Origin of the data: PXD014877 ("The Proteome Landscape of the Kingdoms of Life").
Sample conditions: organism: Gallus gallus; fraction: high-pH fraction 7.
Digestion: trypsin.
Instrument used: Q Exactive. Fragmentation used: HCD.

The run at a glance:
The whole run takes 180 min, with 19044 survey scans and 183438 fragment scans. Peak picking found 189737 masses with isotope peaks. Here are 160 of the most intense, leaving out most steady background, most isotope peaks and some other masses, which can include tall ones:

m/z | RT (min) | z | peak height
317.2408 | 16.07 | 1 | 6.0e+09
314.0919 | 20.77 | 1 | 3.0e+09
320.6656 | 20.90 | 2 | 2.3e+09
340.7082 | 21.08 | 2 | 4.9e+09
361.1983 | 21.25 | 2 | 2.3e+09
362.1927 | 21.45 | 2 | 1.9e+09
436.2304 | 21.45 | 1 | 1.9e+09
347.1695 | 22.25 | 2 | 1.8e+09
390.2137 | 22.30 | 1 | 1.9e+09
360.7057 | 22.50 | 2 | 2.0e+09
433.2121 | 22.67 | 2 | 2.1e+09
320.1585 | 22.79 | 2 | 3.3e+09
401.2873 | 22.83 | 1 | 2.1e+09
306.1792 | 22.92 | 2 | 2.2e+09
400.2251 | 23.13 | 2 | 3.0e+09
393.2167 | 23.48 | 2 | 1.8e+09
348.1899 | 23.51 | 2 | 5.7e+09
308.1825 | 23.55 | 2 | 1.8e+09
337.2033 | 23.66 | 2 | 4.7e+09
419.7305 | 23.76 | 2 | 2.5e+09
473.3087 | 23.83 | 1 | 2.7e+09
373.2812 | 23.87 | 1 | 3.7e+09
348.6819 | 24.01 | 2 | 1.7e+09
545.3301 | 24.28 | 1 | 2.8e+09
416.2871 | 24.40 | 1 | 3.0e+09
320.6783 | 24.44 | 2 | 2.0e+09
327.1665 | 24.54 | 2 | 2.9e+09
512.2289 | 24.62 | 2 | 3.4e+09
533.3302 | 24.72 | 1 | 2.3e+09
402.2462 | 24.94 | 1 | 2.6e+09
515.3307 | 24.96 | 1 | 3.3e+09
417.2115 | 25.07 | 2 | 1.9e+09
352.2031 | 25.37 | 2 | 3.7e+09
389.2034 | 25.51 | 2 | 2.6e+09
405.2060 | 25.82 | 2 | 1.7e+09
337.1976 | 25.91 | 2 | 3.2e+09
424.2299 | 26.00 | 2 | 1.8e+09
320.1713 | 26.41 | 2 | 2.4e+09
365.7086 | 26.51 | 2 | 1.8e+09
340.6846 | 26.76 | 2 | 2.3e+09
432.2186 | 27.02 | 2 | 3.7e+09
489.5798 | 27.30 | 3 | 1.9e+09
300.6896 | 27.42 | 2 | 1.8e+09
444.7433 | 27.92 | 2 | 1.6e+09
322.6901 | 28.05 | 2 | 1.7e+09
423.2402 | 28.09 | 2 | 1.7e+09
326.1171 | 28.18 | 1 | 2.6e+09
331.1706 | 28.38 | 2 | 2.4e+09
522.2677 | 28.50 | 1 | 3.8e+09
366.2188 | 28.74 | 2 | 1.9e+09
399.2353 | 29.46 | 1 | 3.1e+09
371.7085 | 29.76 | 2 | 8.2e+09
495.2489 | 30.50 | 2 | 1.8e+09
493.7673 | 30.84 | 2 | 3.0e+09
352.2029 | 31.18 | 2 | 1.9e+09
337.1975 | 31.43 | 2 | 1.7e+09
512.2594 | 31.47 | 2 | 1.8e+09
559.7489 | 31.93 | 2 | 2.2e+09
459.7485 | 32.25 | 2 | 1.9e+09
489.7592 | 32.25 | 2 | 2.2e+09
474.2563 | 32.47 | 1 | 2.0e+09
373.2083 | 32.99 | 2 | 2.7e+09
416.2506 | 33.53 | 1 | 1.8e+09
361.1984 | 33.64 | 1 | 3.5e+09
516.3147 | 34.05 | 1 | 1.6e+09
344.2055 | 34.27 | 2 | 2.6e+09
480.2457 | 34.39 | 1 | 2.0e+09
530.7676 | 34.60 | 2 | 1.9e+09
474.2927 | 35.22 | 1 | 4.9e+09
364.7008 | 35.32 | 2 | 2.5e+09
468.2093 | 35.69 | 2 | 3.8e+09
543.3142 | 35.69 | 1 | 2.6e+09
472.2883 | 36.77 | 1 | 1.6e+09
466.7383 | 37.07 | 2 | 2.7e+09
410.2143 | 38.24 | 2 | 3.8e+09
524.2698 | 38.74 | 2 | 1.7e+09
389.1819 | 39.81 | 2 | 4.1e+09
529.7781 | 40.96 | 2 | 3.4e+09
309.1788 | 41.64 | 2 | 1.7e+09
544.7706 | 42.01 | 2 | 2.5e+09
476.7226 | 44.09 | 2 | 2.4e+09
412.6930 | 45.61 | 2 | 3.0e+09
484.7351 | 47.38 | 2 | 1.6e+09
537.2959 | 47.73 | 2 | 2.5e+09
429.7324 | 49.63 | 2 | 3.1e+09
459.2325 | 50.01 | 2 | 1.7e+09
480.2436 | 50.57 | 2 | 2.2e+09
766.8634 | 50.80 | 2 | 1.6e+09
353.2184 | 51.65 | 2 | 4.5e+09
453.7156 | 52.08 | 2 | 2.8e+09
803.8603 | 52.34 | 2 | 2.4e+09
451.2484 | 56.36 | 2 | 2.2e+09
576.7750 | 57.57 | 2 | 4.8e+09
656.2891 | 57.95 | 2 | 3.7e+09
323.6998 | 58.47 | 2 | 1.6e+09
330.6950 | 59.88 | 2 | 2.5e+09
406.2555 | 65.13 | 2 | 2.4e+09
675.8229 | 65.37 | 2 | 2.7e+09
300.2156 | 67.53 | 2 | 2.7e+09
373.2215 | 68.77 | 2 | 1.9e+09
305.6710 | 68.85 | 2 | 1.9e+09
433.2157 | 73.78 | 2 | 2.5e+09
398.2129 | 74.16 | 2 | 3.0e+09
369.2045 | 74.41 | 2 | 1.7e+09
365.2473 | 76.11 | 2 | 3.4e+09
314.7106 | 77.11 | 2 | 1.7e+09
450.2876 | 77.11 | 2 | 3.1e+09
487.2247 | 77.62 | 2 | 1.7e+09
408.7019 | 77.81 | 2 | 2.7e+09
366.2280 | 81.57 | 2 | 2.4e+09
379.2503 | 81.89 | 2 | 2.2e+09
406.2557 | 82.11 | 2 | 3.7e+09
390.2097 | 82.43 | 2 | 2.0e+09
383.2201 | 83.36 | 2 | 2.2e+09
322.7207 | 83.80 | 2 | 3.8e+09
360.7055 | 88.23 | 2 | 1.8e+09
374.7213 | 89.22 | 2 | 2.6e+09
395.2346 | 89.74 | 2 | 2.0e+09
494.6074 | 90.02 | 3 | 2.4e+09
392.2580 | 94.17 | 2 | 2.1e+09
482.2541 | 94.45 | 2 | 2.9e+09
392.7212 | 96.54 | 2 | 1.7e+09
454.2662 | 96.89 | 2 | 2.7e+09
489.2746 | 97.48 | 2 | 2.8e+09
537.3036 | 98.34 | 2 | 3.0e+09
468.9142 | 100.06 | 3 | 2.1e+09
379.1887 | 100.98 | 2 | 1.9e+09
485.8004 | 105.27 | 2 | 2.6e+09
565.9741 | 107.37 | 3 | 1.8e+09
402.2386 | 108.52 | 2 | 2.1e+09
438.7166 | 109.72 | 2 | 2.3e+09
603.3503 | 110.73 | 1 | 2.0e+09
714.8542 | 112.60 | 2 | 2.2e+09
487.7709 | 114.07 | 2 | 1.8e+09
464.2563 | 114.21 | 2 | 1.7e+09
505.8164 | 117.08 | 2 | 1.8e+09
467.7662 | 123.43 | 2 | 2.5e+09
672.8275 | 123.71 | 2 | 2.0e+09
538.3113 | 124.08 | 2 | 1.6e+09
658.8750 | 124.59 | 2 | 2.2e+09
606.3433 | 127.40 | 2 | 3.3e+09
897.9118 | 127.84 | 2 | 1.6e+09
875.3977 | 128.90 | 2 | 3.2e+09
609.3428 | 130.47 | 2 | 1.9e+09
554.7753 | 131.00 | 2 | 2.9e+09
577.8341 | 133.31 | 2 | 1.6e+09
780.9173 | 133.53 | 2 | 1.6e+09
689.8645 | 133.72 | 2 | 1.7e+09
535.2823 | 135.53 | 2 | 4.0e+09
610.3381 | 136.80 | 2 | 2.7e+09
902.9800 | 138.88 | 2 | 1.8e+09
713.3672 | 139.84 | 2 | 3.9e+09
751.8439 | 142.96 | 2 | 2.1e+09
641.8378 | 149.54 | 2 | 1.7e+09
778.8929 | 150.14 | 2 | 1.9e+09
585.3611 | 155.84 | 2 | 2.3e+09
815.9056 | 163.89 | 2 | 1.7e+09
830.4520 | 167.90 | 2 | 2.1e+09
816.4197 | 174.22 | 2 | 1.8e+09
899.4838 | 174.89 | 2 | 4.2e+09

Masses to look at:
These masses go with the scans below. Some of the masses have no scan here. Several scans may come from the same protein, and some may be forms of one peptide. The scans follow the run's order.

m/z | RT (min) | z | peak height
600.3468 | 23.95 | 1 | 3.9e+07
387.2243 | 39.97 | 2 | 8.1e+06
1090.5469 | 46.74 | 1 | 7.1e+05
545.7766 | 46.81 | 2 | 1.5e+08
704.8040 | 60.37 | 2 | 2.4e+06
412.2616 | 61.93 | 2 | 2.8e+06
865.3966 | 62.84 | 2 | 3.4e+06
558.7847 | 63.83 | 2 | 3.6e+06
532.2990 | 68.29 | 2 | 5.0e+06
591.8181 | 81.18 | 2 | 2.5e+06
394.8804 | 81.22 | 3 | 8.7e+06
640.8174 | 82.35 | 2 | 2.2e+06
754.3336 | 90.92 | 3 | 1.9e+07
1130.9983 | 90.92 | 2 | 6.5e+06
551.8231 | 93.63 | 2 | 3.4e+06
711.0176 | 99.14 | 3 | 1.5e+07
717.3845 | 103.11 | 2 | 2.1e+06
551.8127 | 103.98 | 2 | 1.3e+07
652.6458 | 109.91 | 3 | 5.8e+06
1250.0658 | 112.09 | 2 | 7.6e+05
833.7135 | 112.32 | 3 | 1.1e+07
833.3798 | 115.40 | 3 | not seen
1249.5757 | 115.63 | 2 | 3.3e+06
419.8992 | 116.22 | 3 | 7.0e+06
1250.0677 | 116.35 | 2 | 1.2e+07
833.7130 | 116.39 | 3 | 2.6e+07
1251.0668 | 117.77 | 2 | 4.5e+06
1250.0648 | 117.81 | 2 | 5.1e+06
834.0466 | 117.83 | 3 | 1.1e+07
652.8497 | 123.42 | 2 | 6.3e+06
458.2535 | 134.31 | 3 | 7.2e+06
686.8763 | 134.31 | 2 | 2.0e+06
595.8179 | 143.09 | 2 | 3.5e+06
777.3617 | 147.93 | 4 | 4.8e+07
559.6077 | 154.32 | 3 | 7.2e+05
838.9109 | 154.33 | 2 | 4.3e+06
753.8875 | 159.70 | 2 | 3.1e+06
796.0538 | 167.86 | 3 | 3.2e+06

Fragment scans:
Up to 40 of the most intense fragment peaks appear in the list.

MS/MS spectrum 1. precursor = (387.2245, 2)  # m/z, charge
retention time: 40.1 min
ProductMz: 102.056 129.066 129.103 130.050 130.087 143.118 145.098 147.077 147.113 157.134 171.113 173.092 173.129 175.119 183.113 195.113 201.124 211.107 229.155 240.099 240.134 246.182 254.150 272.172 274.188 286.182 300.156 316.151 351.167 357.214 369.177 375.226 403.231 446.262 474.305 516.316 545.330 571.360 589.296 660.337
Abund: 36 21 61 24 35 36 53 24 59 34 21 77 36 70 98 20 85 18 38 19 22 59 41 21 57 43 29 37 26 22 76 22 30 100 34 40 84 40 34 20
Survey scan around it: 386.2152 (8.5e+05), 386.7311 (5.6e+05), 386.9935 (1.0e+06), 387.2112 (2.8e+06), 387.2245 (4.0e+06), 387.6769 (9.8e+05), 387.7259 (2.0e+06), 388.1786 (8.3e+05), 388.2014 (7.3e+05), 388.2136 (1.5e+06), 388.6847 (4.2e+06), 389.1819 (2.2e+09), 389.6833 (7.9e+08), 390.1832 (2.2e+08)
Ranking: {"EVVAEVK": 0.95}
From: Nucleolar protein 56 (RCJMB04_2i9, Q5ZMD0)
Assigned peaks:
102.06	a1
129.10	y1-H2O
130.09	y1-NH3
147.11	y1
201.12	a2
211.11	b2-H2O
229.16	y2-NH3
246.18	y2
300.16	int VAE
357.21	y3-H2O
375.23	y3
446.26	y4
545.33	y5

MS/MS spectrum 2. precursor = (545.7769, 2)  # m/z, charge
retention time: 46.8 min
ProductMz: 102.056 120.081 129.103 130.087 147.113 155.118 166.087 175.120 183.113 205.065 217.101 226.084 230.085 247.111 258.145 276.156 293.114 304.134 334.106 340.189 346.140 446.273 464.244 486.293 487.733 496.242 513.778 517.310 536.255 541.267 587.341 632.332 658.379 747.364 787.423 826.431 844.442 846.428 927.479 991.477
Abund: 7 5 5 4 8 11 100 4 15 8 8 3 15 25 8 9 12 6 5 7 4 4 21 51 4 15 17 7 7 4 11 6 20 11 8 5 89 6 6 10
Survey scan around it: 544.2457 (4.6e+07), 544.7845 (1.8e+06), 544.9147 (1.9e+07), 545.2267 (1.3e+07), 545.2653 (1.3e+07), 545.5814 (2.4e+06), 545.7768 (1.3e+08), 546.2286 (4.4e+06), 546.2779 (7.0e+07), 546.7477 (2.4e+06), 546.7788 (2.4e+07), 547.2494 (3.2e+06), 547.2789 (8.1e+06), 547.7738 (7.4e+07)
Ranking: {"VM[Oxidation]GEATPLEK": 0.99}
From: Nucleolar protein 56 (RCJMB04_2i9, Q5ZMD0)
Assigned peaks:
102.06	immonium E
129.10	y1-H2O
130.09	y1-NH3
147.11	y1
183.11	b2-CH4SO
205.07	int M[Oxidation]G
247.11	b2
258.15	y2-H2O
276.16	y2
304.13	b3
334.11	int M[Oxidation]GE
340.19	int PLE
464.24	y9-CH4SO^2
486.29	y4
487.73	y9-NH3^2
496.24	y9^2
513.78	precursor-CH4SO^2
541.27	b6-CH4SO
587.34	y5
658.38	y6
787.42	y7
826.43	y8-H2O
844.44	y8
927.48	y9-CH4SO
991.48	y9

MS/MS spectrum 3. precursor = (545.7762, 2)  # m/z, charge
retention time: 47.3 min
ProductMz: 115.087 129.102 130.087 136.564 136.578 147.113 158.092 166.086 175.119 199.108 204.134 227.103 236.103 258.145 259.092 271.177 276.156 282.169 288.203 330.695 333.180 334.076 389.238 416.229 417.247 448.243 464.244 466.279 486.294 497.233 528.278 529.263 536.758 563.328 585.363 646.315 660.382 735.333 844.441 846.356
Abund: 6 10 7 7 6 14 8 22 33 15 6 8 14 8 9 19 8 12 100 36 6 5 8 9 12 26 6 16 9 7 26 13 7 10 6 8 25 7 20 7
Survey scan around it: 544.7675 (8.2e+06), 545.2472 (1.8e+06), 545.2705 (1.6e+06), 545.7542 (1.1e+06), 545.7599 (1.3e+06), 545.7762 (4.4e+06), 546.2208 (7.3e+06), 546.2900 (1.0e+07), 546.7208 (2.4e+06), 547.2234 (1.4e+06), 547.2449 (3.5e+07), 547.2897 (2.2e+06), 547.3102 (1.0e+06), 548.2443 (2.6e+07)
Same precursor as scan 2. The peaks in common include scan 2's y1, y2, y4 and y8.
Ranking: {"VM[Oxidation]GEATPLEK": 0.90}
From: Nucleolar protein 56 (RCJMB04_2i9, Q5ZMD0)
Assigned peaks:
129.10	y1-H2O
130.09	y1-NH3
147.11	y1
258.15	y2-H2O
276.16	y2
389.24	y3
486.29	y4
844.44	y8

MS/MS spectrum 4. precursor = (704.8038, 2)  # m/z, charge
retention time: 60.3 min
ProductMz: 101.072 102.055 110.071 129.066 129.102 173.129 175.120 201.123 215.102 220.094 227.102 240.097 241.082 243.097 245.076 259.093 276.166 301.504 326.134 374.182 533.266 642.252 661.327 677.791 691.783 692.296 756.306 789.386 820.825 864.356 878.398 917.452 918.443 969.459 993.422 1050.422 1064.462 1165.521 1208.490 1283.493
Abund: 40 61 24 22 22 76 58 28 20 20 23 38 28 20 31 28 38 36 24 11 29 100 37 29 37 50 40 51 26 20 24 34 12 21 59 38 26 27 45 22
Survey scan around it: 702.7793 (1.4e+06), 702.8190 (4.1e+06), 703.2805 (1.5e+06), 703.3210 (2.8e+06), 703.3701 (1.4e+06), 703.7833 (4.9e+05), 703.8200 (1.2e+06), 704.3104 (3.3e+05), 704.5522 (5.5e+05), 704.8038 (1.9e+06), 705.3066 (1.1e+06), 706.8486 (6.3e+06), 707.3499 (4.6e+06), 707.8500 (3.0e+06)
Ranking: {"SISAGENDMDVDR": 0.75, "anything else": 0.25}
From: RING-type E3 ubiquitin transferase (RNF213, A0A8V1ALH0), if the peptide is right
Assigned peaks:
102.06	immonium E
173.13	a2
175.12	y1
201.12	b2
864.36	y7
1050.42	y9
1208.49	y11

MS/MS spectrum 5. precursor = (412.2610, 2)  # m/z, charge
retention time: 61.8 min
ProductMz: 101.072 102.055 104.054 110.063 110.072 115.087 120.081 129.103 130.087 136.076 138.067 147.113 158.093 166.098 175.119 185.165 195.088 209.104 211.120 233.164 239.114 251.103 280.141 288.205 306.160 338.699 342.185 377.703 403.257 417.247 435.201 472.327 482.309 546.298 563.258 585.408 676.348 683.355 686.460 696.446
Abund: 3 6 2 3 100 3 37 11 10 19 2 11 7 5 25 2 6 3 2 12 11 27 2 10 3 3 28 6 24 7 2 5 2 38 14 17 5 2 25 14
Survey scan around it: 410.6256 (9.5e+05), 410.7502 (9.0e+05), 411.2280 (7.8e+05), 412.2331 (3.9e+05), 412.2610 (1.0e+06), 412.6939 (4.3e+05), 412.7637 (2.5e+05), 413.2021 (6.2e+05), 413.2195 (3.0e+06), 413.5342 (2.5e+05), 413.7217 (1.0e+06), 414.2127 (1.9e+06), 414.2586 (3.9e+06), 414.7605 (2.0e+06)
Ranking: {"HTLLLAR": 0.95}
From: RING-type E3 ubiquitin transferase (RNF213, A0A8V1ALH0) (or a close relative)
Assigned peaks:
110.07	immonium H
158.09	y1-NH3
175.12	y1
211.12	a2
239.11	b2
403.26	precursor-H2O^2
472.33	y4
585.41	y5
686.46	y6

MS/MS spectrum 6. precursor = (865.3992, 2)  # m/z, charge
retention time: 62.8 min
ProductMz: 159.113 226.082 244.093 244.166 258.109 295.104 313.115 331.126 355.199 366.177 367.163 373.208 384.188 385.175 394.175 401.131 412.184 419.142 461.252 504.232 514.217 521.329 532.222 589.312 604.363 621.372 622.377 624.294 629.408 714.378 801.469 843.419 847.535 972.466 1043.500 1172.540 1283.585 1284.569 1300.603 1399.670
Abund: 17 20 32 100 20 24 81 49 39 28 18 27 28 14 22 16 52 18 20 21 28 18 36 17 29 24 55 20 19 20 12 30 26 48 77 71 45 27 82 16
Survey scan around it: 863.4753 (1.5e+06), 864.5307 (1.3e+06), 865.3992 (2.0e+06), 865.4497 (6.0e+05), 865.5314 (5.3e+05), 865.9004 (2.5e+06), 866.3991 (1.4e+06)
Ranking: {"ENSVQEAEENNIEPK": 0.99}
From: Nucleolar protein 56 (RCJMB04_2i9, Q5ZMD0)
Assigned peaks:
226.08	b2-H2O
244.09	b2
244.17	y2
258.11	int QE
313.12	b3-H2O
331.13	b3
355.20	y3-H2O
373.21	y3
412.18	b4-H2O
714.38	y6
843.42	y7
972.47	y8
1043.50	y9
1172.54	y10
1283.59	y11-NH3
1300.60	y11
1399.67	y12

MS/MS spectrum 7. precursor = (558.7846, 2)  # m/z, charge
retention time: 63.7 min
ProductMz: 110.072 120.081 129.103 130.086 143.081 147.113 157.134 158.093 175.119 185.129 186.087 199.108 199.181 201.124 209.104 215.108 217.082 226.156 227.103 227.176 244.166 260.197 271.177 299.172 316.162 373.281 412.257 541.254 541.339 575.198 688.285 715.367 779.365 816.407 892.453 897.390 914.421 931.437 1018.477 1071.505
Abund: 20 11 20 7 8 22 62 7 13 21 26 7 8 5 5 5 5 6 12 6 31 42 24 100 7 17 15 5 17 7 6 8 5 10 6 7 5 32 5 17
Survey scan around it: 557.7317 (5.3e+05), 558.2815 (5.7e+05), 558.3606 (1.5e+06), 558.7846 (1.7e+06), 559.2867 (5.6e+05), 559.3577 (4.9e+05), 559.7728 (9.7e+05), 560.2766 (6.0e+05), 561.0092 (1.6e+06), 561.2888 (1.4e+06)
Ranking: {"ALDTDENLPK with an M+1 precursor": 0.99}
From: RING-type E3 ubiquitin transferase (RNF213, A0A8V1ALH0)
Assigned peaks:
129.10	y1-H2O
130.09	y1-NH3
147.11	y1
157.13	a2
185.13	b2
226.16	y2-H2O
244.17	y2
715.37	y6
816.41	y7
931.44	y8

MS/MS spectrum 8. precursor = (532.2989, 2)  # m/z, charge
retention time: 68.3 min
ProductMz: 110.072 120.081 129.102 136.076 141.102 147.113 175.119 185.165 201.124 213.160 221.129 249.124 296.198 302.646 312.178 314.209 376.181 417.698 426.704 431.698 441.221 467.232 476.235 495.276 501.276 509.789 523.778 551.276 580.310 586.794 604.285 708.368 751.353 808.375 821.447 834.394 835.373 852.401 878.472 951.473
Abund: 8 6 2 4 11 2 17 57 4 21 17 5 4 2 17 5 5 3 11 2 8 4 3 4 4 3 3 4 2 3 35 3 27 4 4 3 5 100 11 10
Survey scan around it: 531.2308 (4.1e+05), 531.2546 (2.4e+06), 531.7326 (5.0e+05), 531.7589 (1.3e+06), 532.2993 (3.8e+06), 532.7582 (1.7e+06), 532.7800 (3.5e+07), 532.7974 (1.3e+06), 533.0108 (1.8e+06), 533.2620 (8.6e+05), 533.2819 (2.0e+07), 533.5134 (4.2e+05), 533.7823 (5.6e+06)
Ranking: {"K[Carbamidomethyl]GLQEYLR": 0.40, "anything else": 0.60}
From: Nucleolar protein 56 (RCJMB04_2i9, Q5ZMD0), if the peptide is right
Assigned peaks:
136.08	immonium Y
175.12	y1
580.31	y4
708.37	y5
821.45	y6
878.47	y7

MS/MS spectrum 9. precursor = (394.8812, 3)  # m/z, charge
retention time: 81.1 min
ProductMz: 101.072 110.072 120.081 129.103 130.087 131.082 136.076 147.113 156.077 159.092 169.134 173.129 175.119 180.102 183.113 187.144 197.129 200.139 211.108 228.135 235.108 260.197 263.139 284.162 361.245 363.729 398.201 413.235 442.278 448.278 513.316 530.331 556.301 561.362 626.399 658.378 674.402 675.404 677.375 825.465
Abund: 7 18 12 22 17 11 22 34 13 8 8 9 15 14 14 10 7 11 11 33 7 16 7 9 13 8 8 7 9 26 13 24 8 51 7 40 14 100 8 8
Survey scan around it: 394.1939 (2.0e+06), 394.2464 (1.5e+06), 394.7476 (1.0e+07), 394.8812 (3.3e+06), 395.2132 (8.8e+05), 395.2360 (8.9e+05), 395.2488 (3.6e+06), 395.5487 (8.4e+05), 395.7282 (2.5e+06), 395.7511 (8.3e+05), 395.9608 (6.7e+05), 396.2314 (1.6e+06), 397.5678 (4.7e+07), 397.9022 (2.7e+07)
Ranking: {"ASAQHLEWLK": 0.90}
From: RING-type E3 ubiquitin transferase (RNF213, A0A8V1ALH0)
Assigned peaks:
101.07	immonium Q
110.07	immonium H
129.10	y1-H2O
130.09	y1-NH3
131.08	a2
147.11	y1
159.09	immonium W
260.20	y2
413.24	y6^2
556.30	y9^2
825.47	y6

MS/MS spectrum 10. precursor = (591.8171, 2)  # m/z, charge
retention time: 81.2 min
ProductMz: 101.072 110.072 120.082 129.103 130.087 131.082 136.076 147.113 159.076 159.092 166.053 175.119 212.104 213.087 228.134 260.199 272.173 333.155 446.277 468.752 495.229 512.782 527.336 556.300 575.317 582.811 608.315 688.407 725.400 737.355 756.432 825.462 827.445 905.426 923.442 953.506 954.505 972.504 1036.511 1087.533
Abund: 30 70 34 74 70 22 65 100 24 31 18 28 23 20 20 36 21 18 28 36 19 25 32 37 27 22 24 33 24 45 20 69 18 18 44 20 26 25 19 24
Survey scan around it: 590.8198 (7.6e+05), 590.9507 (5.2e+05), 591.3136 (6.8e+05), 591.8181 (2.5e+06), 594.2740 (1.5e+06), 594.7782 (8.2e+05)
The same neutral mass as scan 9, at another charge and at about the same time. Recurring here: scan 9's y1, y2, y6 and y9^2.
Ranking: {"ASAQHLEWLK": 0.99}
From: RING-type E3 ubiquitin transferase (RNF213, A0A8V1ALH0)
Assigned peaks:
101.07	immonium Q
110.07	immonium H
129.10	y1-H2O
130.09	y1-NH3
131.08	a2
147.11	y1
159.08	b2
159.09	immonium W
212.10	b3-H2O
260.20	y2
446.28	y3
468.75	y7-NH3^2
495.23	b5
512.78	y8^2
556.30	y9^2
575.32	y4
582.81	precursor-H2O^2
608.32	b6
688.41	y5
737.36	b7
825.46	y6
905.43	b8-H2O
923.44	b8
953.51	y7
1036.51	b9

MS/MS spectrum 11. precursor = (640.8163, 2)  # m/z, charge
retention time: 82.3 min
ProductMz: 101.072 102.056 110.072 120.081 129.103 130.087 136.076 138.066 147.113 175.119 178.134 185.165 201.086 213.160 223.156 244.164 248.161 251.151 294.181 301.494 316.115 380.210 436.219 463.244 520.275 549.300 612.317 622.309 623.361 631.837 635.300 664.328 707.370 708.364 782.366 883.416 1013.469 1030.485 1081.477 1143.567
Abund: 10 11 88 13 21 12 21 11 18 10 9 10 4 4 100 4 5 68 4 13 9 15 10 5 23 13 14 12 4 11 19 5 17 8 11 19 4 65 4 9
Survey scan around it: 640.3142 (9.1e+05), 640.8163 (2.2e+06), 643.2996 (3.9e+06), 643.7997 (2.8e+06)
Ranking: {"HIFTFN[Deamidated]GTNTK": 0.99}
From: RING-type E3 ubiquitin transferase (RNF213, A0A8V1ALH0)
Assigned peaks:
110.07	immonium H
120.08	immonium F
129.10	y1-H2O
130.09	y1-NH3
147.11	y1
223.16	a2
248.16	y2
251.15	b2
380.21	b3-H2O
520.28	y5
635.30	y6
782.37	y7
883.42	y8
1013.47	y9-NH3
1030.49	y9
1143.57	y10

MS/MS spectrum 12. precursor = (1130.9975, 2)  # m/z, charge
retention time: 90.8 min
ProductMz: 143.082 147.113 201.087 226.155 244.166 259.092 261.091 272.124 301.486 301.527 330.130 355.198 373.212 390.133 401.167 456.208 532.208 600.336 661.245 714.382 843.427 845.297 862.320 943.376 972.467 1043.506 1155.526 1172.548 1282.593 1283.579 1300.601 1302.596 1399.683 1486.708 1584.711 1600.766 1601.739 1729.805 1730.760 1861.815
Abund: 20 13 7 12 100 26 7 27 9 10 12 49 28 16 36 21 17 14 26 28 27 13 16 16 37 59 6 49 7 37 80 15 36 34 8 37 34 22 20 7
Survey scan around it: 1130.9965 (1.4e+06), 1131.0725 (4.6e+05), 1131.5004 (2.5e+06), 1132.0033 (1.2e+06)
Against scan 6, this peptide measures about 531.20 Da heavier. Recurring here: that scan's y3, y6, y7, y8, y9, y10, y11 and y12. Moved by the same mass: scan 6's b3 to 862.32 (b8 here).
Ranking: {"AAEEMENSVQEAEENNIEPK": 0.99}
From: Nucleolar protein 56 (RCJMB04_2i9, Q5ZMD0)
Assigned peaks:
143.08	b2
147.11	y1
201.09	int AE
226.16	y2-H2O
244.17	y2
259.09	int EE
261.09	int EM
272.12	b3
330.13	int AEE
355.20	y3-H2O
373.21	y3
390.13	int EEM
401.17	b4
532.21	b5
600.34	y5
661.25	b6
714.38	y6
843.43	y7
845.30	b8-NH3
862.32	b8
943.38	b9-H2O
972.47	y8
1043.51	y9
1155.53	y10-NH3
1172.55	y10
1282.59	y11-H2O
1283.58	y11-NH3
1300.60	y11
1399.68	y12
1486.71	y13
1600.77	y14
1729.81	y15

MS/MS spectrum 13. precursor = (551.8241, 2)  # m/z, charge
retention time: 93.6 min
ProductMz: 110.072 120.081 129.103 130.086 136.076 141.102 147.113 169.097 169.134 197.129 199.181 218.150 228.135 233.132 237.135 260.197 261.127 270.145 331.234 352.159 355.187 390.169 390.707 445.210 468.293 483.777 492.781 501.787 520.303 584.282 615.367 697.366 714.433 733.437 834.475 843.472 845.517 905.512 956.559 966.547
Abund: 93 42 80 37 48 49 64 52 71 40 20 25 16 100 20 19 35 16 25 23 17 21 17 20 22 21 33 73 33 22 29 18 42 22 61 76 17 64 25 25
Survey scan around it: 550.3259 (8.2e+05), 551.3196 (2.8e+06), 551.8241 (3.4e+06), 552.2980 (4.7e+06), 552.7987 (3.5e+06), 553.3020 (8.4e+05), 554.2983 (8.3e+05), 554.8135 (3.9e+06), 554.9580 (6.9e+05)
Ranking: {"VPATSAMLIAK with an M+1 precursor": 0.99}
From: RING-type E3 ubiquitin transferase (RNF213, A0A8V1ALH0)
Assigned peaks:
129.10	y1-H2O
130.09	y1-NH3
147.11	y1
169.13	a2
197.13	b2
218.15	y2
270.15	int PAT
331.23	y3
492.78	y10-H2O^2
501.79	y10^2
834.48	y8
905.51	y9

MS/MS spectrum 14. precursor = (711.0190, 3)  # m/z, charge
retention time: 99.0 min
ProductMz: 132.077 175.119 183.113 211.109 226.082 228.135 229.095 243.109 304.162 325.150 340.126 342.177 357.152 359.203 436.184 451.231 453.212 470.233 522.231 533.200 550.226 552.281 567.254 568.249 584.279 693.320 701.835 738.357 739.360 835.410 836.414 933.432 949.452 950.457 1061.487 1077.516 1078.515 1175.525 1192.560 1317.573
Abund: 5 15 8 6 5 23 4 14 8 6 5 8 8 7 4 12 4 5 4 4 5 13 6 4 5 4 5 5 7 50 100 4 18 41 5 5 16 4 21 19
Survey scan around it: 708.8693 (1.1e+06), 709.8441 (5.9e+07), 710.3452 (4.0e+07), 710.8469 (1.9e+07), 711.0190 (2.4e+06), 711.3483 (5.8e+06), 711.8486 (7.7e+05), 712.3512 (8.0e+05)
Ranking: none found
Seems to contain ions of: LNNQNPWTFER/2 at m/z 709.84, with y1 175.12, b2 228.14, y2 304.16, b3 342.18, y3 451.23, b4 470.23, y4 552.28, b5 584.28, y5 738.36, y6 835.41, y7 949.45, y8 1077.52

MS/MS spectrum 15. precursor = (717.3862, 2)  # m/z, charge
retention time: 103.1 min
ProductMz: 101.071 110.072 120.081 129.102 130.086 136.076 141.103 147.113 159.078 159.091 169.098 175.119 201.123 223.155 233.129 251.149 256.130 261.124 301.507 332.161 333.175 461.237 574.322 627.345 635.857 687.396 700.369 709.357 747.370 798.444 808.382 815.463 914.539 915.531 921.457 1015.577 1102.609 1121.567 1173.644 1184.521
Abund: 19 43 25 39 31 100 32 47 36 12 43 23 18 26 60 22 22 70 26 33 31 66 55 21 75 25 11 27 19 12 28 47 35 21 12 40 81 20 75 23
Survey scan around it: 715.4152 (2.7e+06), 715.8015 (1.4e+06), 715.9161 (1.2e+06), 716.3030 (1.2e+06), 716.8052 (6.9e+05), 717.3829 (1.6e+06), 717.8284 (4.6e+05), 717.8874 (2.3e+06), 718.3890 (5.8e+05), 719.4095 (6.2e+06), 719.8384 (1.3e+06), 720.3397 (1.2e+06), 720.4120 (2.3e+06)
Ranking: {"YPASTVQILGAE[Carbamidomethyl]K": 0.90}
From: Nucleolar protein 56 (RCJMB04_2i9, Q5ZMD0) (or a close relative)
Assigned peaks:
101.07	immonium Q
129.10	y1-H2O
130.09	y1-NH3
136.08	immonium Y
141.10	int PA-CO
147.11	y1
159.08	int AS
169.10	int PA
201.12	int TV
233.13	a2
256.13	int PAS
261.12	b2
332.16	b3
333.18	y2
461.24	y4
574.32	y5
627.35	y12-NH3^2
635.86	y12^2
687.40	y6
747.37	b7
798.44	y7-NH3
815.46	y7
914.54	y8
1015.58	y9
1102.61	y10
1173.64	y11

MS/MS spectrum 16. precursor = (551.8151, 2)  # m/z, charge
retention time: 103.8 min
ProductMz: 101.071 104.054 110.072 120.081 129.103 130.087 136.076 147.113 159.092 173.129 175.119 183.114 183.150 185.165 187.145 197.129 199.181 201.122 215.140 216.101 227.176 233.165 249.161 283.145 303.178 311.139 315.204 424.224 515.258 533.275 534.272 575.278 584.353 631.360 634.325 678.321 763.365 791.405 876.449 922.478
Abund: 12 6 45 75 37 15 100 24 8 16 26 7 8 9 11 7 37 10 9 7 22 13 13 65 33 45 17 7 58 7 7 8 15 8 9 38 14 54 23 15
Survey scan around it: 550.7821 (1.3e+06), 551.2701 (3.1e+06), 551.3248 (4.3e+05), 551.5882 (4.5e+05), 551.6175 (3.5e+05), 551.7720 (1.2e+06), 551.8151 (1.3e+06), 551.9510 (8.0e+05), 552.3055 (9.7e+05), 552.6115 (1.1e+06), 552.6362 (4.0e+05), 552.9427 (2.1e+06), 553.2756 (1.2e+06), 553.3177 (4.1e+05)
Ranking: {"LLLETSMPAK": 0.99}
From: Nucleolar protein 56 (RCJMB04_2i9, Q5ZMD0)
Assigned peaks:
104.05	immonium M
129.10	y1-H2O
130.09	y1-NH3
147.11	y1
199.18	a2
201.12	y2-NH3
227.18	b2
315.20	y3
533.28	y5
634.33	y6
763.37	y7
876.45	y8

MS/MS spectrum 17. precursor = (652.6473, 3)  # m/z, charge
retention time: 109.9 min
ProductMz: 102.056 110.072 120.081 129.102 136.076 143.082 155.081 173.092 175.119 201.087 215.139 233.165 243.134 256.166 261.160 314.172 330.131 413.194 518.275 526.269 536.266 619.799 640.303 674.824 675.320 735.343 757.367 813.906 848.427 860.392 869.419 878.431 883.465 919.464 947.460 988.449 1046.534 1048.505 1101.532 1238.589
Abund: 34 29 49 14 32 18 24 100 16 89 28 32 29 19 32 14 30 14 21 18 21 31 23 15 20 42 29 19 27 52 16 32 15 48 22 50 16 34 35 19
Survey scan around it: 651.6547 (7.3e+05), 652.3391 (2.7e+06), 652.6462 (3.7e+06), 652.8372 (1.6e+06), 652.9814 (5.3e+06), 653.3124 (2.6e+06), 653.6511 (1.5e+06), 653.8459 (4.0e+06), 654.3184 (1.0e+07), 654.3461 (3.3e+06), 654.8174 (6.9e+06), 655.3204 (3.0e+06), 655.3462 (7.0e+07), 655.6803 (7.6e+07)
Ranking: {"AEELFQHLQGYNSTYR": 0.99}
From: RING-type E3 ubiquitin transferase (RNF213, A0A8V1ALH0)
Assigned peaks:
102.06	immonium E
110.07	immonium H
120.08	immonium F
136.08	immonium Y
173.09	a2
175.12	y1
201.09	b2
215.14	int EL-CO
233.17	int LF-CO
243.13	int EL
261.16	int LF
330.13	b3
413.19	int FQH
526.27	y4
619.80	y10^2
640.30	y5
674.82	y11-H2O^2
675.32	y11-NH3^2
757.37	y12^2
813.91	y13^2
860.39	y7
869.42	y14-H2O^2
878.43	y14^2
988.45	y8
1101.53	y9
1238.59	y10

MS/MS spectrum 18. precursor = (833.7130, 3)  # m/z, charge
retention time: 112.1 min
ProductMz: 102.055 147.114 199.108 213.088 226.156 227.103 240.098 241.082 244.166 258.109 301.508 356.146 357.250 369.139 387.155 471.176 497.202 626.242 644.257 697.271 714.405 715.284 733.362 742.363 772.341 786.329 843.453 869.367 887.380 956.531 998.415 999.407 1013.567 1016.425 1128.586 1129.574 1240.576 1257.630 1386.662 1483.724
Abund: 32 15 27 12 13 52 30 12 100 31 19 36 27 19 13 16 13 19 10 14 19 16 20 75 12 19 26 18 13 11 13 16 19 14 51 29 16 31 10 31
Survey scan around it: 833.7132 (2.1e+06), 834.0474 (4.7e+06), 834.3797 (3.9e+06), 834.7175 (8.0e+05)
Ranking: {"EQEQEAATEPEEN[Deamidated]GLEEEVLPK": 0.99}
From: Nucleolar protein 56 (RCJMB04_2i9, Q5ZMD0)
Assigned peaks:
102.06	a1
147.11	y1
199.11	int EP-CO
226.16	y2-H2O
227.10	int EP
240.10	b2-H2O
241.08	b2-NH3
244.17	y2
258.11	b2
356.15	int EPE
357.25	y3
369.14	b3-H2O
387.16	b3
471.18	int PEEN[Deamidated]
497.20	b4-H2O
626.24	b5-H2O
644.26	b5
697.27	b6-H2O
714.41	y6
715.28	b6
733.36	y13-H2O^2
742.36	y13^2
786.33	b7
843.45	y7
869.37	b8-H2O
887.38	b8
956.53	y8
998.42	b9-H2O
999.41	b9-NH3
1013.57	y9
1016.43	b9
1128.59	y10
1257.63	y11
1386.66	y12
1483.72	y13

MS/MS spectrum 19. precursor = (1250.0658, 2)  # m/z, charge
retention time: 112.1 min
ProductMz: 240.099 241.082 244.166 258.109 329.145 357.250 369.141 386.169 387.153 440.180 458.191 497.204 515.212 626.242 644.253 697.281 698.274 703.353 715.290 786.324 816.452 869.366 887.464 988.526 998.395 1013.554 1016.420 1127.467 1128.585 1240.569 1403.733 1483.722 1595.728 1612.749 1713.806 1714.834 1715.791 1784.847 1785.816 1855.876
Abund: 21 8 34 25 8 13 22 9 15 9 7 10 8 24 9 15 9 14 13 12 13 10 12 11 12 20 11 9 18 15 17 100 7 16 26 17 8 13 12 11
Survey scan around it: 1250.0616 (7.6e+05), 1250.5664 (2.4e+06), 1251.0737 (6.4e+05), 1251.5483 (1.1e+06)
Same neutral mass as scan 18, at another charge and at about the same time. Shared peaks include that scan's b6, b7, b9, y2, y3, y9, y10 and y13.
Ranking: {"EQEQEAATEPEEN[Deamidated]GLEEEVLPK": 0.98}
From: Nucleolar protein 56 (RCJMB04_2i9, Q5ZMD0)
Assigned peaks:
240.10	b2-H2O
241.08	b2-NH3
244.17	y2
258.11	b2
329.15	int QEA
357.25	y3
369.14	b3-H2O
386.17	int QEQ
387.15	b3
458.19	int EQEA
497.20	b4-H2O
515.21	b4
626.24	b5-H2O
644.25	b5
697.28	b6-H2O
715.29	b6
786.32	b7
869.37	b8-H2O
1013.55	y9
1016.42	b9
1128.59	y10
1483.72	y13
1595.73	y14-NH3
1612.75	y14
1713.81	y15
1784.85	y16
1855.88	y17

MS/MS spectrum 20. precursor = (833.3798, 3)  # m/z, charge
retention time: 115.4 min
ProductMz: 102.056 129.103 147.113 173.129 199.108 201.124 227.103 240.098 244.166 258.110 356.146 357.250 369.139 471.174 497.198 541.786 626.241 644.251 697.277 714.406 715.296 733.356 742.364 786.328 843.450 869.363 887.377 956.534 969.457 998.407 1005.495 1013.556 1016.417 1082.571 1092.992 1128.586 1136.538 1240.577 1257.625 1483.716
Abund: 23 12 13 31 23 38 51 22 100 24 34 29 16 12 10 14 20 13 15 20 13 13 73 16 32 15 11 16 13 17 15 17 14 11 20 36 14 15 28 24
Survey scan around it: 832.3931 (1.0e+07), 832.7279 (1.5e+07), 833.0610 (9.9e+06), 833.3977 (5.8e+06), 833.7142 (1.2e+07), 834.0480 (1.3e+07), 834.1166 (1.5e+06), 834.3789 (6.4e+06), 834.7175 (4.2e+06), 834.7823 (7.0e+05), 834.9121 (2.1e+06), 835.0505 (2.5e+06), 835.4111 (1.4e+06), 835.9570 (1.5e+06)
Against scan 19, this peptide measures about 1.00 Da lighter. Recurring here: scan 19's b2, b5, b6, b7, b9, y2, y3 and y9.
Ranking: {"EQEQEAATEPEENGLEEEVLPK": 0.90}
From: Nucleolar protein 56 (RCJMB04_2i9, Q5ZMD0)
Assigned peaks:
102.06	a1
129.10	y1-H2O
147.11	y1
199.11	int EP-CO
227.10	int EP
240.10	b2-H2O
244.17	y2
258.11	b2
356.15	int EPE
357.25	y3
369.14	b3-H2O
497.20	b4-H2O
626.24	b5-H2O
644.25	b5
697.28	b6-H2O
714.41	y6
715.30	b6
733.36	y13-NH3^2
786.33	b7
843.45	y7
869.36	b8-H2O
887.38	b8
956.53	y8
998.41	b9-H2O
1013.56	y9
1016.42	b9

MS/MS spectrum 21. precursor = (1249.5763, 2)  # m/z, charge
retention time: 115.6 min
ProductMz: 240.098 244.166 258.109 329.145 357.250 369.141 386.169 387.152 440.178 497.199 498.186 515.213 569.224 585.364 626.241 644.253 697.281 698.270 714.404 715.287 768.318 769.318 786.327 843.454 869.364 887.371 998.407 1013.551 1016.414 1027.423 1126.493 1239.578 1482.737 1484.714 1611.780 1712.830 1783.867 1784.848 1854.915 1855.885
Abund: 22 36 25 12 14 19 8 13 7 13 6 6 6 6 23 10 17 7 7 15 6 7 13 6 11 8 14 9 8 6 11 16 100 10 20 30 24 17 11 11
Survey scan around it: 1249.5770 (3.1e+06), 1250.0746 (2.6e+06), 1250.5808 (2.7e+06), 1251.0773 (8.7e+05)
The same neutral mass as scan 20, at another charge and at about the same time. Recurring here: that scan's b7, b8, b9, y2, y3, y6, y7 and y9.
Ranking: {"EQEQEAATEPEENGLEEEVLPK": 0.99}
From: Nucleolar protein 56 (RCJMB04_2i9, Q5ZMD0)
Assigned peaks:
240.10	b2-H2O
244.17	y2
258.11	b2
329.15	int QEA
357.25	y3
369.14	b3-H2O
386.17	int QEQ
387.15	b3
497.20	b4-H2O
498.19	b4-NH3
515.21	b4
585.36	y5
626.24	b5-H2O
644.25	b5
697.28	b6-H2O
698.27	b6-NH3
714.40	y6
715.29	b6
768.32	b7-H2O
786.33	b7
843.45	y7
869.36	b8-H2O
887.37	b8
998.41	b9-H2O
1013.55	y9
1016.41	b9
1482.74	y13
1611.78	y14
1712.83	y15
1783.87	y16
1854.92	y17

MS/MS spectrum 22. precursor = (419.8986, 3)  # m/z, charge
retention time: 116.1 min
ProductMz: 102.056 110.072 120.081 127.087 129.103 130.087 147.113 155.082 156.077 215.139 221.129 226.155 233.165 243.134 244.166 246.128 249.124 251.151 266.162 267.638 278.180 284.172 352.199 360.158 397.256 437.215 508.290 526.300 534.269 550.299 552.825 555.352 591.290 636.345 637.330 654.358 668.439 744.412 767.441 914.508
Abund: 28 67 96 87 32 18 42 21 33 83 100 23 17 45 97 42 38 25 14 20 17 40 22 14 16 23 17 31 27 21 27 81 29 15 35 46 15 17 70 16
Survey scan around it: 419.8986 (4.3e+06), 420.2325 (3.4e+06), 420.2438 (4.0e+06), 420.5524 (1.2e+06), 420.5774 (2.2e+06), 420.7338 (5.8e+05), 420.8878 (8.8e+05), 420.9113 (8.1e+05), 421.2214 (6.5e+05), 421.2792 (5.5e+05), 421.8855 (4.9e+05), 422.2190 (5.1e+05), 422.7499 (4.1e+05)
Ranking: {"LETFLQELHK": 0.99}
From: RING-type E3 ubiquitin transferase (RNF213, A0A8V1ALH0)
Assigned peaks:
102.06	immonium E
110.07	immonium H
120.08	immonium F
129.10	y1-H2O
130.09	y1-NH3
147.11	y1
215.14	a2
221.13	int TF-CO
243.13	b2
249.12	int TF
251.15	int LH
266.16	y2-H2O
284.17	y2
397.26	y3
508.29	y4-H2O
526.30	y4
636.35	y5-H2O
637.33	y5-NH3
654.36	y5
767.44	y6
914.51	y7

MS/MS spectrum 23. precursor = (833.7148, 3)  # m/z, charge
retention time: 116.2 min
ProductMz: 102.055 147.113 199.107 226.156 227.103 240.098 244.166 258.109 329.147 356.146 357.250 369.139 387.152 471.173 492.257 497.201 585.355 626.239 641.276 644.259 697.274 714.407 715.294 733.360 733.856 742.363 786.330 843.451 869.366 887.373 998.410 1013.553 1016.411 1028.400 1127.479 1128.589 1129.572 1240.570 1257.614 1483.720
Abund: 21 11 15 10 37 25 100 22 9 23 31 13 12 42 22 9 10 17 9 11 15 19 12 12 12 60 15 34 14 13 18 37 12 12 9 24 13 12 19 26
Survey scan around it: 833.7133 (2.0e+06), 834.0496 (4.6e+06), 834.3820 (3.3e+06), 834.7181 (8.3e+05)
The same precursor as scan 18, but 4 min later. The peaks in common include that scan's y3, y6, y7, y9, y10, y11, y13 and y13^2.
Ranking: {"EQEQEAATEPEEN[Deamidated]GLEEEVLPK": 0.99}
From: Nucleolar protein 56 (RCJMB04_2i9, Q5ZMD0)
Assigned peaks:
102.06	a1
147.11	y1
199.11	int EP-CO
226.16	y2-H2O
227.10	int EP
240.10	b2-H2O
244.17	y2
258.11	b2
329.15	int QEA
356.15	int EPE
357.25	y3
369.14	b3-H2O
387.15	b3
471.17	int PEEN[Deamidated]
497.20	b4-H2O
585.36	y5
626.24	b5-H2O
641.28	int PEEN[Deamidated]GL
644.26	b5
697.27	b6-H2O
714.41	y6
715.29	b6
733.36	y13-H2O^2
733.86	y13-NH3^2
742.36	y13^2
786.33	b7
843.45	y7
869.37	b8-H2O
887.37	b8
998.41	b9-H2O
1013.55	y9
1016.41	b9
1128.59	y10
1257.61	y11
1483.72	y13

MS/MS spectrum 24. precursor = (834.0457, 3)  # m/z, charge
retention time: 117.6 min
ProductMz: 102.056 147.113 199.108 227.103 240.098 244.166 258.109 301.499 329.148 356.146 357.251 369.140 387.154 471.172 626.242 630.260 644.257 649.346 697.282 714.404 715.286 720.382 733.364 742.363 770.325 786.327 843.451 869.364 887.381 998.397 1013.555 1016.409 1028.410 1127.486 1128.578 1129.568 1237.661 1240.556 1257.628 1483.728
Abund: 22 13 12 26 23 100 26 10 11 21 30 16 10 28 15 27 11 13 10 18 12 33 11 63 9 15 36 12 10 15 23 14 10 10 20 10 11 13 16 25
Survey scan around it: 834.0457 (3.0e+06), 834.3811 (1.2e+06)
Ranking: {"EQEQEAATEPEEN[Deamidated]GLEEEVLPK with an M+1 precursor": 0.90}
From: Nucleolar protein 56 (RCJMB04_2i9, Q5ZMD0)
Assigned peaks:
102.06	a1
147.11	y1
199.11	int EP-CO
227.10	int EP
240.10	b2-H2O
244.17	y2
258.11	b2
329.15	int QEA
356.15	int EPE
357.25	y3
369.14	b3-H2O
387.15	b3
471.17	int PEEN[Deamidated]
626.24	b5-H2O
644.26	b5
697.28	b6-H2O
714.40	y6
715.29	b6
733.36	y13-H2O^2
742.36	y13^2
786.33	b7
843.45	y7
869.36	b8-H2O
887.38	b8
998.40	b9-H2O
1013.56	y9
1016.41	b9
1128.58	y10
1257.63	y11
1483.73	y13

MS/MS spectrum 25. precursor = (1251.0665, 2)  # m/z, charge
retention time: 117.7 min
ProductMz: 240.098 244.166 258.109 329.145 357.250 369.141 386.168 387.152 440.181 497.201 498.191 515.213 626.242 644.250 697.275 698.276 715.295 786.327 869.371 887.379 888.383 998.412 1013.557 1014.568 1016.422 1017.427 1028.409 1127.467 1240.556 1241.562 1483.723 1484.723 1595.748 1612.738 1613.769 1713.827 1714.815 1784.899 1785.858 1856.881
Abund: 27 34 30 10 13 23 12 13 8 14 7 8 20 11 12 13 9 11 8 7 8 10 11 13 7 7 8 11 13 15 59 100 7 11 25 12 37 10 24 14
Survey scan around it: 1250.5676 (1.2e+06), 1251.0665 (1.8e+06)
Ranking: {"EQEQEAATEPEEN[Deamidated]GLEEEVLPK with an M+2 precursor": 0.90}
From: Nucleolar protein 56 (RCJMB04_2i9, Q5ZMD0)
Assigned peaks:
240.10	b2-H2O
244.17	y2
258.11	b2
329.15	int QEA
357.25	y3
369.14	b3-H2O
386.17	int QEQ
387.15	b3
497.20	b4-H2O
498.19	b4-NH3
515.21	b4
626.24	b5-H2O
644.25	b5
697.28	b6-H2O
698.28	b6-NH3
715.30	b6
786.33	b7
869.37	b8-H2O
887.38	b8
888.38	b8 M+1
998.41	b9-H2O
1013.56	y9
1014.57	y9 M+1
1016.42	b9
1017.43	b9 M+1
1241.56	precursor-NH3^2
1483.72	y13
1484.72	y13 M+1
1595.75	y14-NH3
1713.83	y15

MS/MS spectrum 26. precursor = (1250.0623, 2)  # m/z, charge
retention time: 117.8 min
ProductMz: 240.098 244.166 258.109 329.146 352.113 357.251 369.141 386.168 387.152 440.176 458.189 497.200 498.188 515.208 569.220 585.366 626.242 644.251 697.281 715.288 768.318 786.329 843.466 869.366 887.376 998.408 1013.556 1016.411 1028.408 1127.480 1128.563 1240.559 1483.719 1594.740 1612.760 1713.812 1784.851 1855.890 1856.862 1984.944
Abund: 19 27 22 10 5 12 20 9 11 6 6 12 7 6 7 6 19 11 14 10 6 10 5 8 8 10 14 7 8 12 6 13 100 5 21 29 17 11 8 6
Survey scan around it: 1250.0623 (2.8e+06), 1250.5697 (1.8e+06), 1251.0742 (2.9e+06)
The same precursor as scan 19, but 6 min later. Recurring here: scan 19's y3, y9, y10, y13, y14, y15, y16 and y17.
Ranking: {"EQEQEAATEPEEN[Deamidated]GLEEEVLPK": 0.98}
From: Nucleolar protein 56 (RCJMB04_2i9, Q5ZMD0)
Assigned peaks:
240.10	b2-H2O
244.17	y2
258.11	b2
329.15	int QEA
357.25	y3
369.14	b3-H2O
386.17	int QEQ
387.15	b3
458.19	int EQEA
497.20	b4-H2O
498.19	b4-NH3
515.21	b4
585.37	y5
626.24	b5-H2O
644.25	b5
697.28	b6-H2O
715.29	b6
768.32	b7-H2O
786.33	b7
869.37	b8-H2O
887.38	b8
998.41	b9-H2O
1013.56	y9
1016.41	b9
1128.56	y10
1483.72	y13
1594.74	y14-H2O
1612.76	y14
1713.81	y15
1784.85	y16
1855.89	y17
1984.94	y18

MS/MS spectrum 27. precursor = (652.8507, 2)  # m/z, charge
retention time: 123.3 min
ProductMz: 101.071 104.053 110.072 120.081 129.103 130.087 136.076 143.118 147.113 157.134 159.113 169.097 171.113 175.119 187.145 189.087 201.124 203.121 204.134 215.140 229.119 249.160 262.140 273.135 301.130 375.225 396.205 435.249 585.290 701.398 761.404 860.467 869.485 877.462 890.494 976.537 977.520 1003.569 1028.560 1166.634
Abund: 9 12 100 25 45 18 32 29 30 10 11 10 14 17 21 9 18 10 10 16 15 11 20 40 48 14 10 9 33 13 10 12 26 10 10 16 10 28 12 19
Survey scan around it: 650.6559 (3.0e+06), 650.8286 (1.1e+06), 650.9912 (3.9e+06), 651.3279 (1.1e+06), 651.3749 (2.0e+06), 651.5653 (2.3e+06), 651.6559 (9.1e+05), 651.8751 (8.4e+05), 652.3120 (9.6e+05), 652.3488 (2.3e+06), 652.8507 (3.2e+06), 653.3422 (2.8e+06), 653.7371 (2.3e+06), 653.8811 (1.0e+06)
Ranking: {"HYLDISTVLDK with an M+1 precursor": 0.99}
From: RING-type E3 ubiquitin transferase (RNF213, A0A8V1ALH0)
Assigned peaks:
110.07	immonium H
129.10	y1-H2O
130.09	y1-NH3
136.08	immonium Y
147.11	y1
189.09	int ST
201.12	int IS
229.12	int LD
262.14	y2
273.14	a2
301.13	b2
375.23	y3
396.21	b3-H2O
1003.57	y9
1166.63	y10

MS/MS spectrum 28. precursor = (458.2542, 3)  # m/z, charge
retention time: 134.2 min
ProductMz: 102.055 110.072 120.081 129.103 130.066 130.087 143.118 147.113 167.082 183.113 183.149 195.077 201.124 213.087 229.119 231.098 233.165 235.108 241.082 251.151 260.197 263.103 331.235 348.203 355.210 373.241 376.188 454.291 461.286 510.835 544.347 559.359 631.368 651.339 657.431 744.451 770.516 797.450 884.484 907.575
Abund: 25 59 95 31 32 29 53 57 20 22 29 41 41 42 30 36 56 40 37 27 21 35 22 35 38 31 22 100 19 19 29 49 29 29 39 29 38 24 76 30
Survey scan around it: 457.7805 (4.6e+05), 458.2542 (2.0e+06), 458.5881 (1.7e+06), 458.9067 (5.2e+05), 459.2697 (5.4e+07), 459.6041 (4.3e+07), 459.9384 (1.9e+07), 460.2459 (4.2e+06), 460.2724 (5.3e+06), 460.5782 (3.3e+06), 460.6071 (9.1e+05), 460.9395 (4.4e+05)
Ranking: {"LDFISSELIHAK": 0.99}
From: RING-type E3 ubiquitin transferase (RNF213, A0A8V1ALH0)
Assigned peaks:
102.06	immonium E
110.07	immonium H
120.08	immonium F
129.10	y1-H2O
130.09	y1-NH3
147.11	y1
201.12	a2
229.12	b2
355.21	y3
376.19	b3
797.45	y7
884.48	y8

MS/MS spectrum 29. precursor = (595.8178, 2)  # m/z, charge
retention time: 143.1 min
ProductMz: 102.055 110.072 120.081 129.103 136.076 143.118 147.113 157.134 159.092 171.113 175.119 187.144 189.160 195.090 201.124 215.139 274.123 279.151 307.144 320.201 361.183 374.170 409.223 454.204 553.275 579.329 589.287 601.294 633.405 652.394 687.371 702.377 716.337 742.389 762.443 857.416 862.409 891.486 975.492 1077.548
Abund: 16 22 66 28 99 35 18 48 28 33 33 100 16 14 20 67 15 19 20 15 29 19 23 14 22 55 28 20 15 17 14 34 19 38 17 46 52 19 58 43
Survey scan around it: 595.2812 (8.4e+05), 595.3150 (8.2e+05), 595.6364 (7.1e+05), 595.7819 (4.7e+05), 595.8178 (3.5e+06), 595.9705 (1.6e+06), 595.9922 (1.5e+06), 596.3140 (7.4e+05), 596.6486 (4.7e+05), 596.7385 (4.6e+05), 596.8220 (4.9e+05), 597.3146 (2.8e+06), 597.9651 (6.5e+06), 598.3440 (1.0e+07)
Ranking: {"TLLC[Carbamidomethyl]LLDGER with an M+1 precursor": 0.99}
From: RING-type E3 ubiquitin transferase (RNF213, A0A8V1ALH0)
Assigned peaks:
102.06	immonium E
175.12	y1
187.14	a2
215.14	b2
361.18	y3
702.38	y6
862.41	y7
975.49	y8

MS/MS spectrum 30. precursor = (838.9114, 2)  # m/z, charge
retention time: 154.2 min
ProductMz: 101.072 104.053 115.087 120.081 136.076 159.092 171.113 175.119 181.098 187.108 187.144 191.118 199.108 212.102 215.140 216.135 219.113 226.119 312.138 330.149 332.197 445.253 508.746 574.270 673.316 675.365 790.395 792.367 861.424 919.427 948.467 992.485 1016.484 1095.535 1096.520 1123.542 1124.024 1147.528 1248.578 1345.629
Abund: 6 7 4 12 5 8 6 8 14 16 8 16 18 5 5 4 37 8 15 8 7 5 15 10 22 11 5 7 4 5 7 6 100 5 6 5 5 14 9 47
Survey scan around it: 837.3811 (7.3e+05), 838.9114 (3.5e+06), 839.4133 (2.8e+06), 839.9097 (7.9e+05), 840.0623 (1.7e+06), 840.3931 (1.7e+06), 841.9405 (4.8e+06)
Ranking: {"AFLPTMPEDMVAQAR": 0.99}
From: RING-type E3 ubiquitin transferase (RNF213, A0A8V1ALH0)
Assigned peaks:
101.07	immonium Q
104.05	immonium M
120.08	immonium F
171.11	int VA
175.12	y1
181.10	int PT-H2O
191.12	a2
199.11	int PT
219.11	b2
312.14	int PTM-H2O
330.15	int PTM
332.20	b3
445.25	y4
508.75	y9^2
574.27	y10^2
673.32	y12^2
675.37	y6
790.40	y7
919.43	y8
1016.48	y9
1147.53	y10
1248.58	y11
1345.63	y12

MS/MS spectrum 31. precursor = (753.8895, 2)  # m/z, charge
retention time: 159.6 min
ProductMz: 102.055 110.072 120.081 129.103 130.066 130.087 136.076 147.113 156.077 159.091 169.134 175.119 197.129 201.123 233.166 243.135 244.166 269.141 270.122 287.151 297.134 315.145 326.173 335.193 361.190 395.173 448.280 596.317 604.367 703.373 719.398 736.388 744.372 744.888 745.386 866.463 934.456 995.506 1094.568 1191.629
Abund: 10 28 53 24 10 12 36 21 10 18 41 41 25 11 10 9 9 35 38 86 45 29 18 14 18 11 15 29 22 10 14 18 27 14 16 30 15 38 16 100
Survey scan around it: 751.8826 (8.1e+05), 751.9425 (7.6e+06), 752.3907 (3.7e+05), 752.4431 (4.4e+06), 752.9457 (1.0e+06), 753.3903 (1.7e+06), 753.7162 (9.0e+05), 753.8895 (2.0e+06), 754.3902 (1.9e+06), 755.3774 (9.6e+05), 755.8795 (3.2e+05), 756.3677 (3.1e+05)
Ranking: {"QWPVEFDGVLSTK with an M+1 precursor": 0.99}
From: RING-type E3 ubiquitin transferase (RNF213, A0A8V1ALH0)
Assigned peaks:
102.06	immonium E
120.08	immonium F
129.10	y1-H2O
130.09	y1-NH3
147.11	y1
159.09	immonium W
169.13	int PV-CO
197.13	int PV
201.12	int LS
287.15	a2
297.13	b2-H2O
315.15	b2
326.17	int PVE
335.19	y3
395.17	b3-NH3
448.28	y4
596.32	y11^2
604.37	y6
719.40	y7
866.46	y8
995.51	y9
1094.57	y10
1191.63	y11

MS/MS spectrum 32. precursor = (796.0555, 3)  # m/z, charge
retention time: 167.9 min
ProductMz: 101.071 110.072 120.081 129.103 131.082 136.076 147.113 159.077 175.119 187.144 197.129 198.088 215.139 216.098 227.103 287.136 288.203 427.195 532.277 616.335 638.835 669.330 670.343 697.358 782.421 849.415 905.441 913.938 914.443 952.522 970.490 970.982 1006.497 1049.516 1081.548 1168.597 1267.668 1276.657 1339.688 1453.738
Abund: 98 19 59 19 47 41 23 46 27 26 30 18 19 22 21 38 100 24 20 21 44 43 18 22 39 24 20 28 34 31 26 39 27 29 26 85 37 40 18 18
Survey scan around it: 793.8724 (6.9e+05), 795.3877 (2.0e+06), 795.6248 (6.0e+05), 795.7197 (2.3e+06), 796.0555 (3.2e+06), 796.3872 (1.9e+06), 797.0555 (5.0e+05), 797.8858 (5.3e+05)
Ranking: {"SAQSALENMNAVSEGILHEDLR with an M+2 precursor": 0.98}
From: Nucleolar protein 56 (RCJMB04_2i9, Q5ZMD0)
Assigned peaks:
101.07	immonium Q
110.07	immonium H
131.08	a2
159.08	b2
175.12	y1
198.09	int QS-H2O
216.10	int QS
287.14	b3
288.20	y2
427.20	b5-H2O
532.28	y4
669.33	y5
782.42	y6
849.42	y15^2
913.94	y16^2
914.44	y16^2 M+1
952.52	y8
970.49	y17^2
1049.52	y19^2
1168.60	y10
1267.67	y11

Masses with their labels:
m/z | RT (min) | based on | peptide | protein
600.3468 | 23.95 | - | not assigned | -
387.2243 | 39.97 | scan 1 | EVVAEVK | Nucleolar protein 56 (Q5ZMD0)
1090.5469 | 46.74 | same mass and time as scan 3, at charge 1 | VM[Oxidation]GEATPLEK | Nucleolar protein 56 (Q5ZMD0)
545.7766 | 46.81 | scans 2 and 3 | VM[Oxidation]GEATPLEK | Nucleolar protein 56 (Q5ZMD0)
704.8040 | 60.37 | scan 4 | SISAGENDMDVDR (uncertain) | RNF213, if the peptide is right
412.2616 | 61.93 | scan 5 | HTLLLAR | RNF213 (or a close relative)
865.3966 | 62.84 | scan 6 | ENSVQEAEENNIEPK | Nucleolar protein 56 (Q5ZMD0)
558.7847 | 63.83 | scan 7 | ALDTDENLPK with an M+1 precursor | RNF213
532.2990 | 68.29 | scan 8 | K[Carbamidomethyl]GLQEYLR (only a guess) | Nucleolar protein 56 (Q5ZMD0), if the peptide is right
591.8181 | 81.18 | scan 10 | ASAQHLEWLK | RNF213
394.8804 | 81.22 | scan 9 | ASAQHLEWLK | RNF213
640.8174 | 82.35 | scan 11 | HIFTFN[Deamidated]GTNTK | RNF213
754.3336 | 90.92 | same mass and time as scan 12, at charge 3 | AAEEMENSVQEAEENNIEPK | Nucleolar protein 56 (Q5ZMD0)
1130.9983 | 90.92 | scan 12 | AAEEMENSVQEAEENNIEPK | Nucleolar protein 56 (Q5ZMD0)
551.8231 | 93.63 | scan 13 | VPATSAMLIAK with an M+1 precursor | RNF213
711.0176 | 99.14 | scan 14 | not assigned | -
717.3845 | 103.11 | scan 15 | YPASTVQILGAE[Carbamidomethyl]K | Nucleolar protein 56 (Q5ZMD0) (or a close relative)
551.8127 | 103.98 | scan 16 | LLLETSMPAK | Nucleolar protein 56 (Q5ZMD0)
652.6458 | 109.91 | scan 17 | AEELFQHLQGYNSTYR | RNF213
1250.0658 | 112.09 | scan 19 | EQEQEAATEPEEN[Deamidated]GLEEEVLPK | Nucleolar protein 56 (Q5ZMD0)
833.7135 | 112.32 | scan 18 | EQEQEAATEPEEN[Deamidated]GLEEEVLPK | Nucleolar protein 56 (Q5ZMD0)
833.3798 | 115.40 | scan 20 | EQEQEAATEPEENGLEEEVLPK | Nucleolar protein 56 (Q5ZMD0)
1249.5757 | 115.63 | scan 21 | EQEQEAATEPEENGLEEEVLPK | Nucleolar protein 56 (Q5ZMD0)
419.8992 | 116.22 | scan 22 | LETFLQELHK | RNF213
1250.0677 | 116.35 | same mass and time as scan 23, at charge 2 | EQEQEAATEPEEN[Deamidated]GLEEEVLPK | Nucleolar protein 56 (Q5ZMD0)
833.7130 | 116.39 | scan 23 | EQEQEAATEPEEN[Deamidated]GLEEEVLPK | Nucleolar protein 56 (Q5ZMD0)
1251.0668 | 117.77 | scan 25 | EQEQEAATEPEEN[Deamidated]GLEEEVLPK with an M+2 precursor | Nucleolar protein 56 (Q5ZMD0)
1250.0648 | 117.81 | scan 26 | EQEQEAATEPEEN[Deamidated]GLEEEVLPK | Nucleolar protein 56 (Q5ZMD0)
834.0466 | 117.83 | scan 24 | EQEQEAATEPEEN[Deamidated]GLEEEVLPK with an M+1 precursor | Nucleolar protein 56 (Q5ZMD0)
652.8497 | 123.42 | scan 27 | HYLDISTVLDK with an M+1 precursor | RNF213
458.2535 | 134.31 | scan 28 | LDFISSELIHAK | RNF213
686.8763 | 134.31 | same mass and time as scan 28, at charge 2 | LDFISSELIHAK | RNF213
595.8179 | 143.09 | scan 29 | TLLC[Carbamidomethyl]LLDGER with an M+1 precursor | RNF213
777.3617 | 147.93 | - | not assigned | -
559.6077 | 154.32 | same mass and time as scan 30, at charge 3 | AFLPTMPEDMVAQAR | RNF213
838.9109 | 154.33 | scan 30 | AFLPTMPEDMVAQAR | RNF213
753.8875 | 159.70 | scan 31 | QWPVEFDGVLSTK with an M+1 precursor | RNF213
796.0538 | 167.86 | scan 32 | SAQSALENMNAVSEGILHEDLR with an M+2 precursor | Nucleolar protein 56 (Q5ZMD0)

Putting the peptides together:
- Scans 1, 2, 3, 6, 12, 15, 16, 18, 19, 20, 21, 23, 24, 25, 26 and 32: 8 peptides of Nucleolar protein 56 (RCJMB04_2i9, Q5ZMD0). These scans cover residues 56-87, 321-333, 430-436, 460-479, 487-508 and 513-522 of its 535 residues. 1 of the peptides could also come from a close relative. Scan 8 may belong here too.
- Scans 5, 7, 9, 10, 11, 13, 17, 22, 27, 28, 29, 30 and 31: 12 peptides of RING-type E3 ubiquitin transferase (RNF213, A0A8V1ALH0). These scans cover residues 886-895, 930-940, 1130-1140, 1452-1463, 1557-1566, 1570-1579, 1963-1978, 3214-3224, 3966-3972, 4491-4505, 4673-4685 and 5144-5153 of its 5223 residues. 1 of the peptides could also come from a close relative. Scan 4 may belong here too.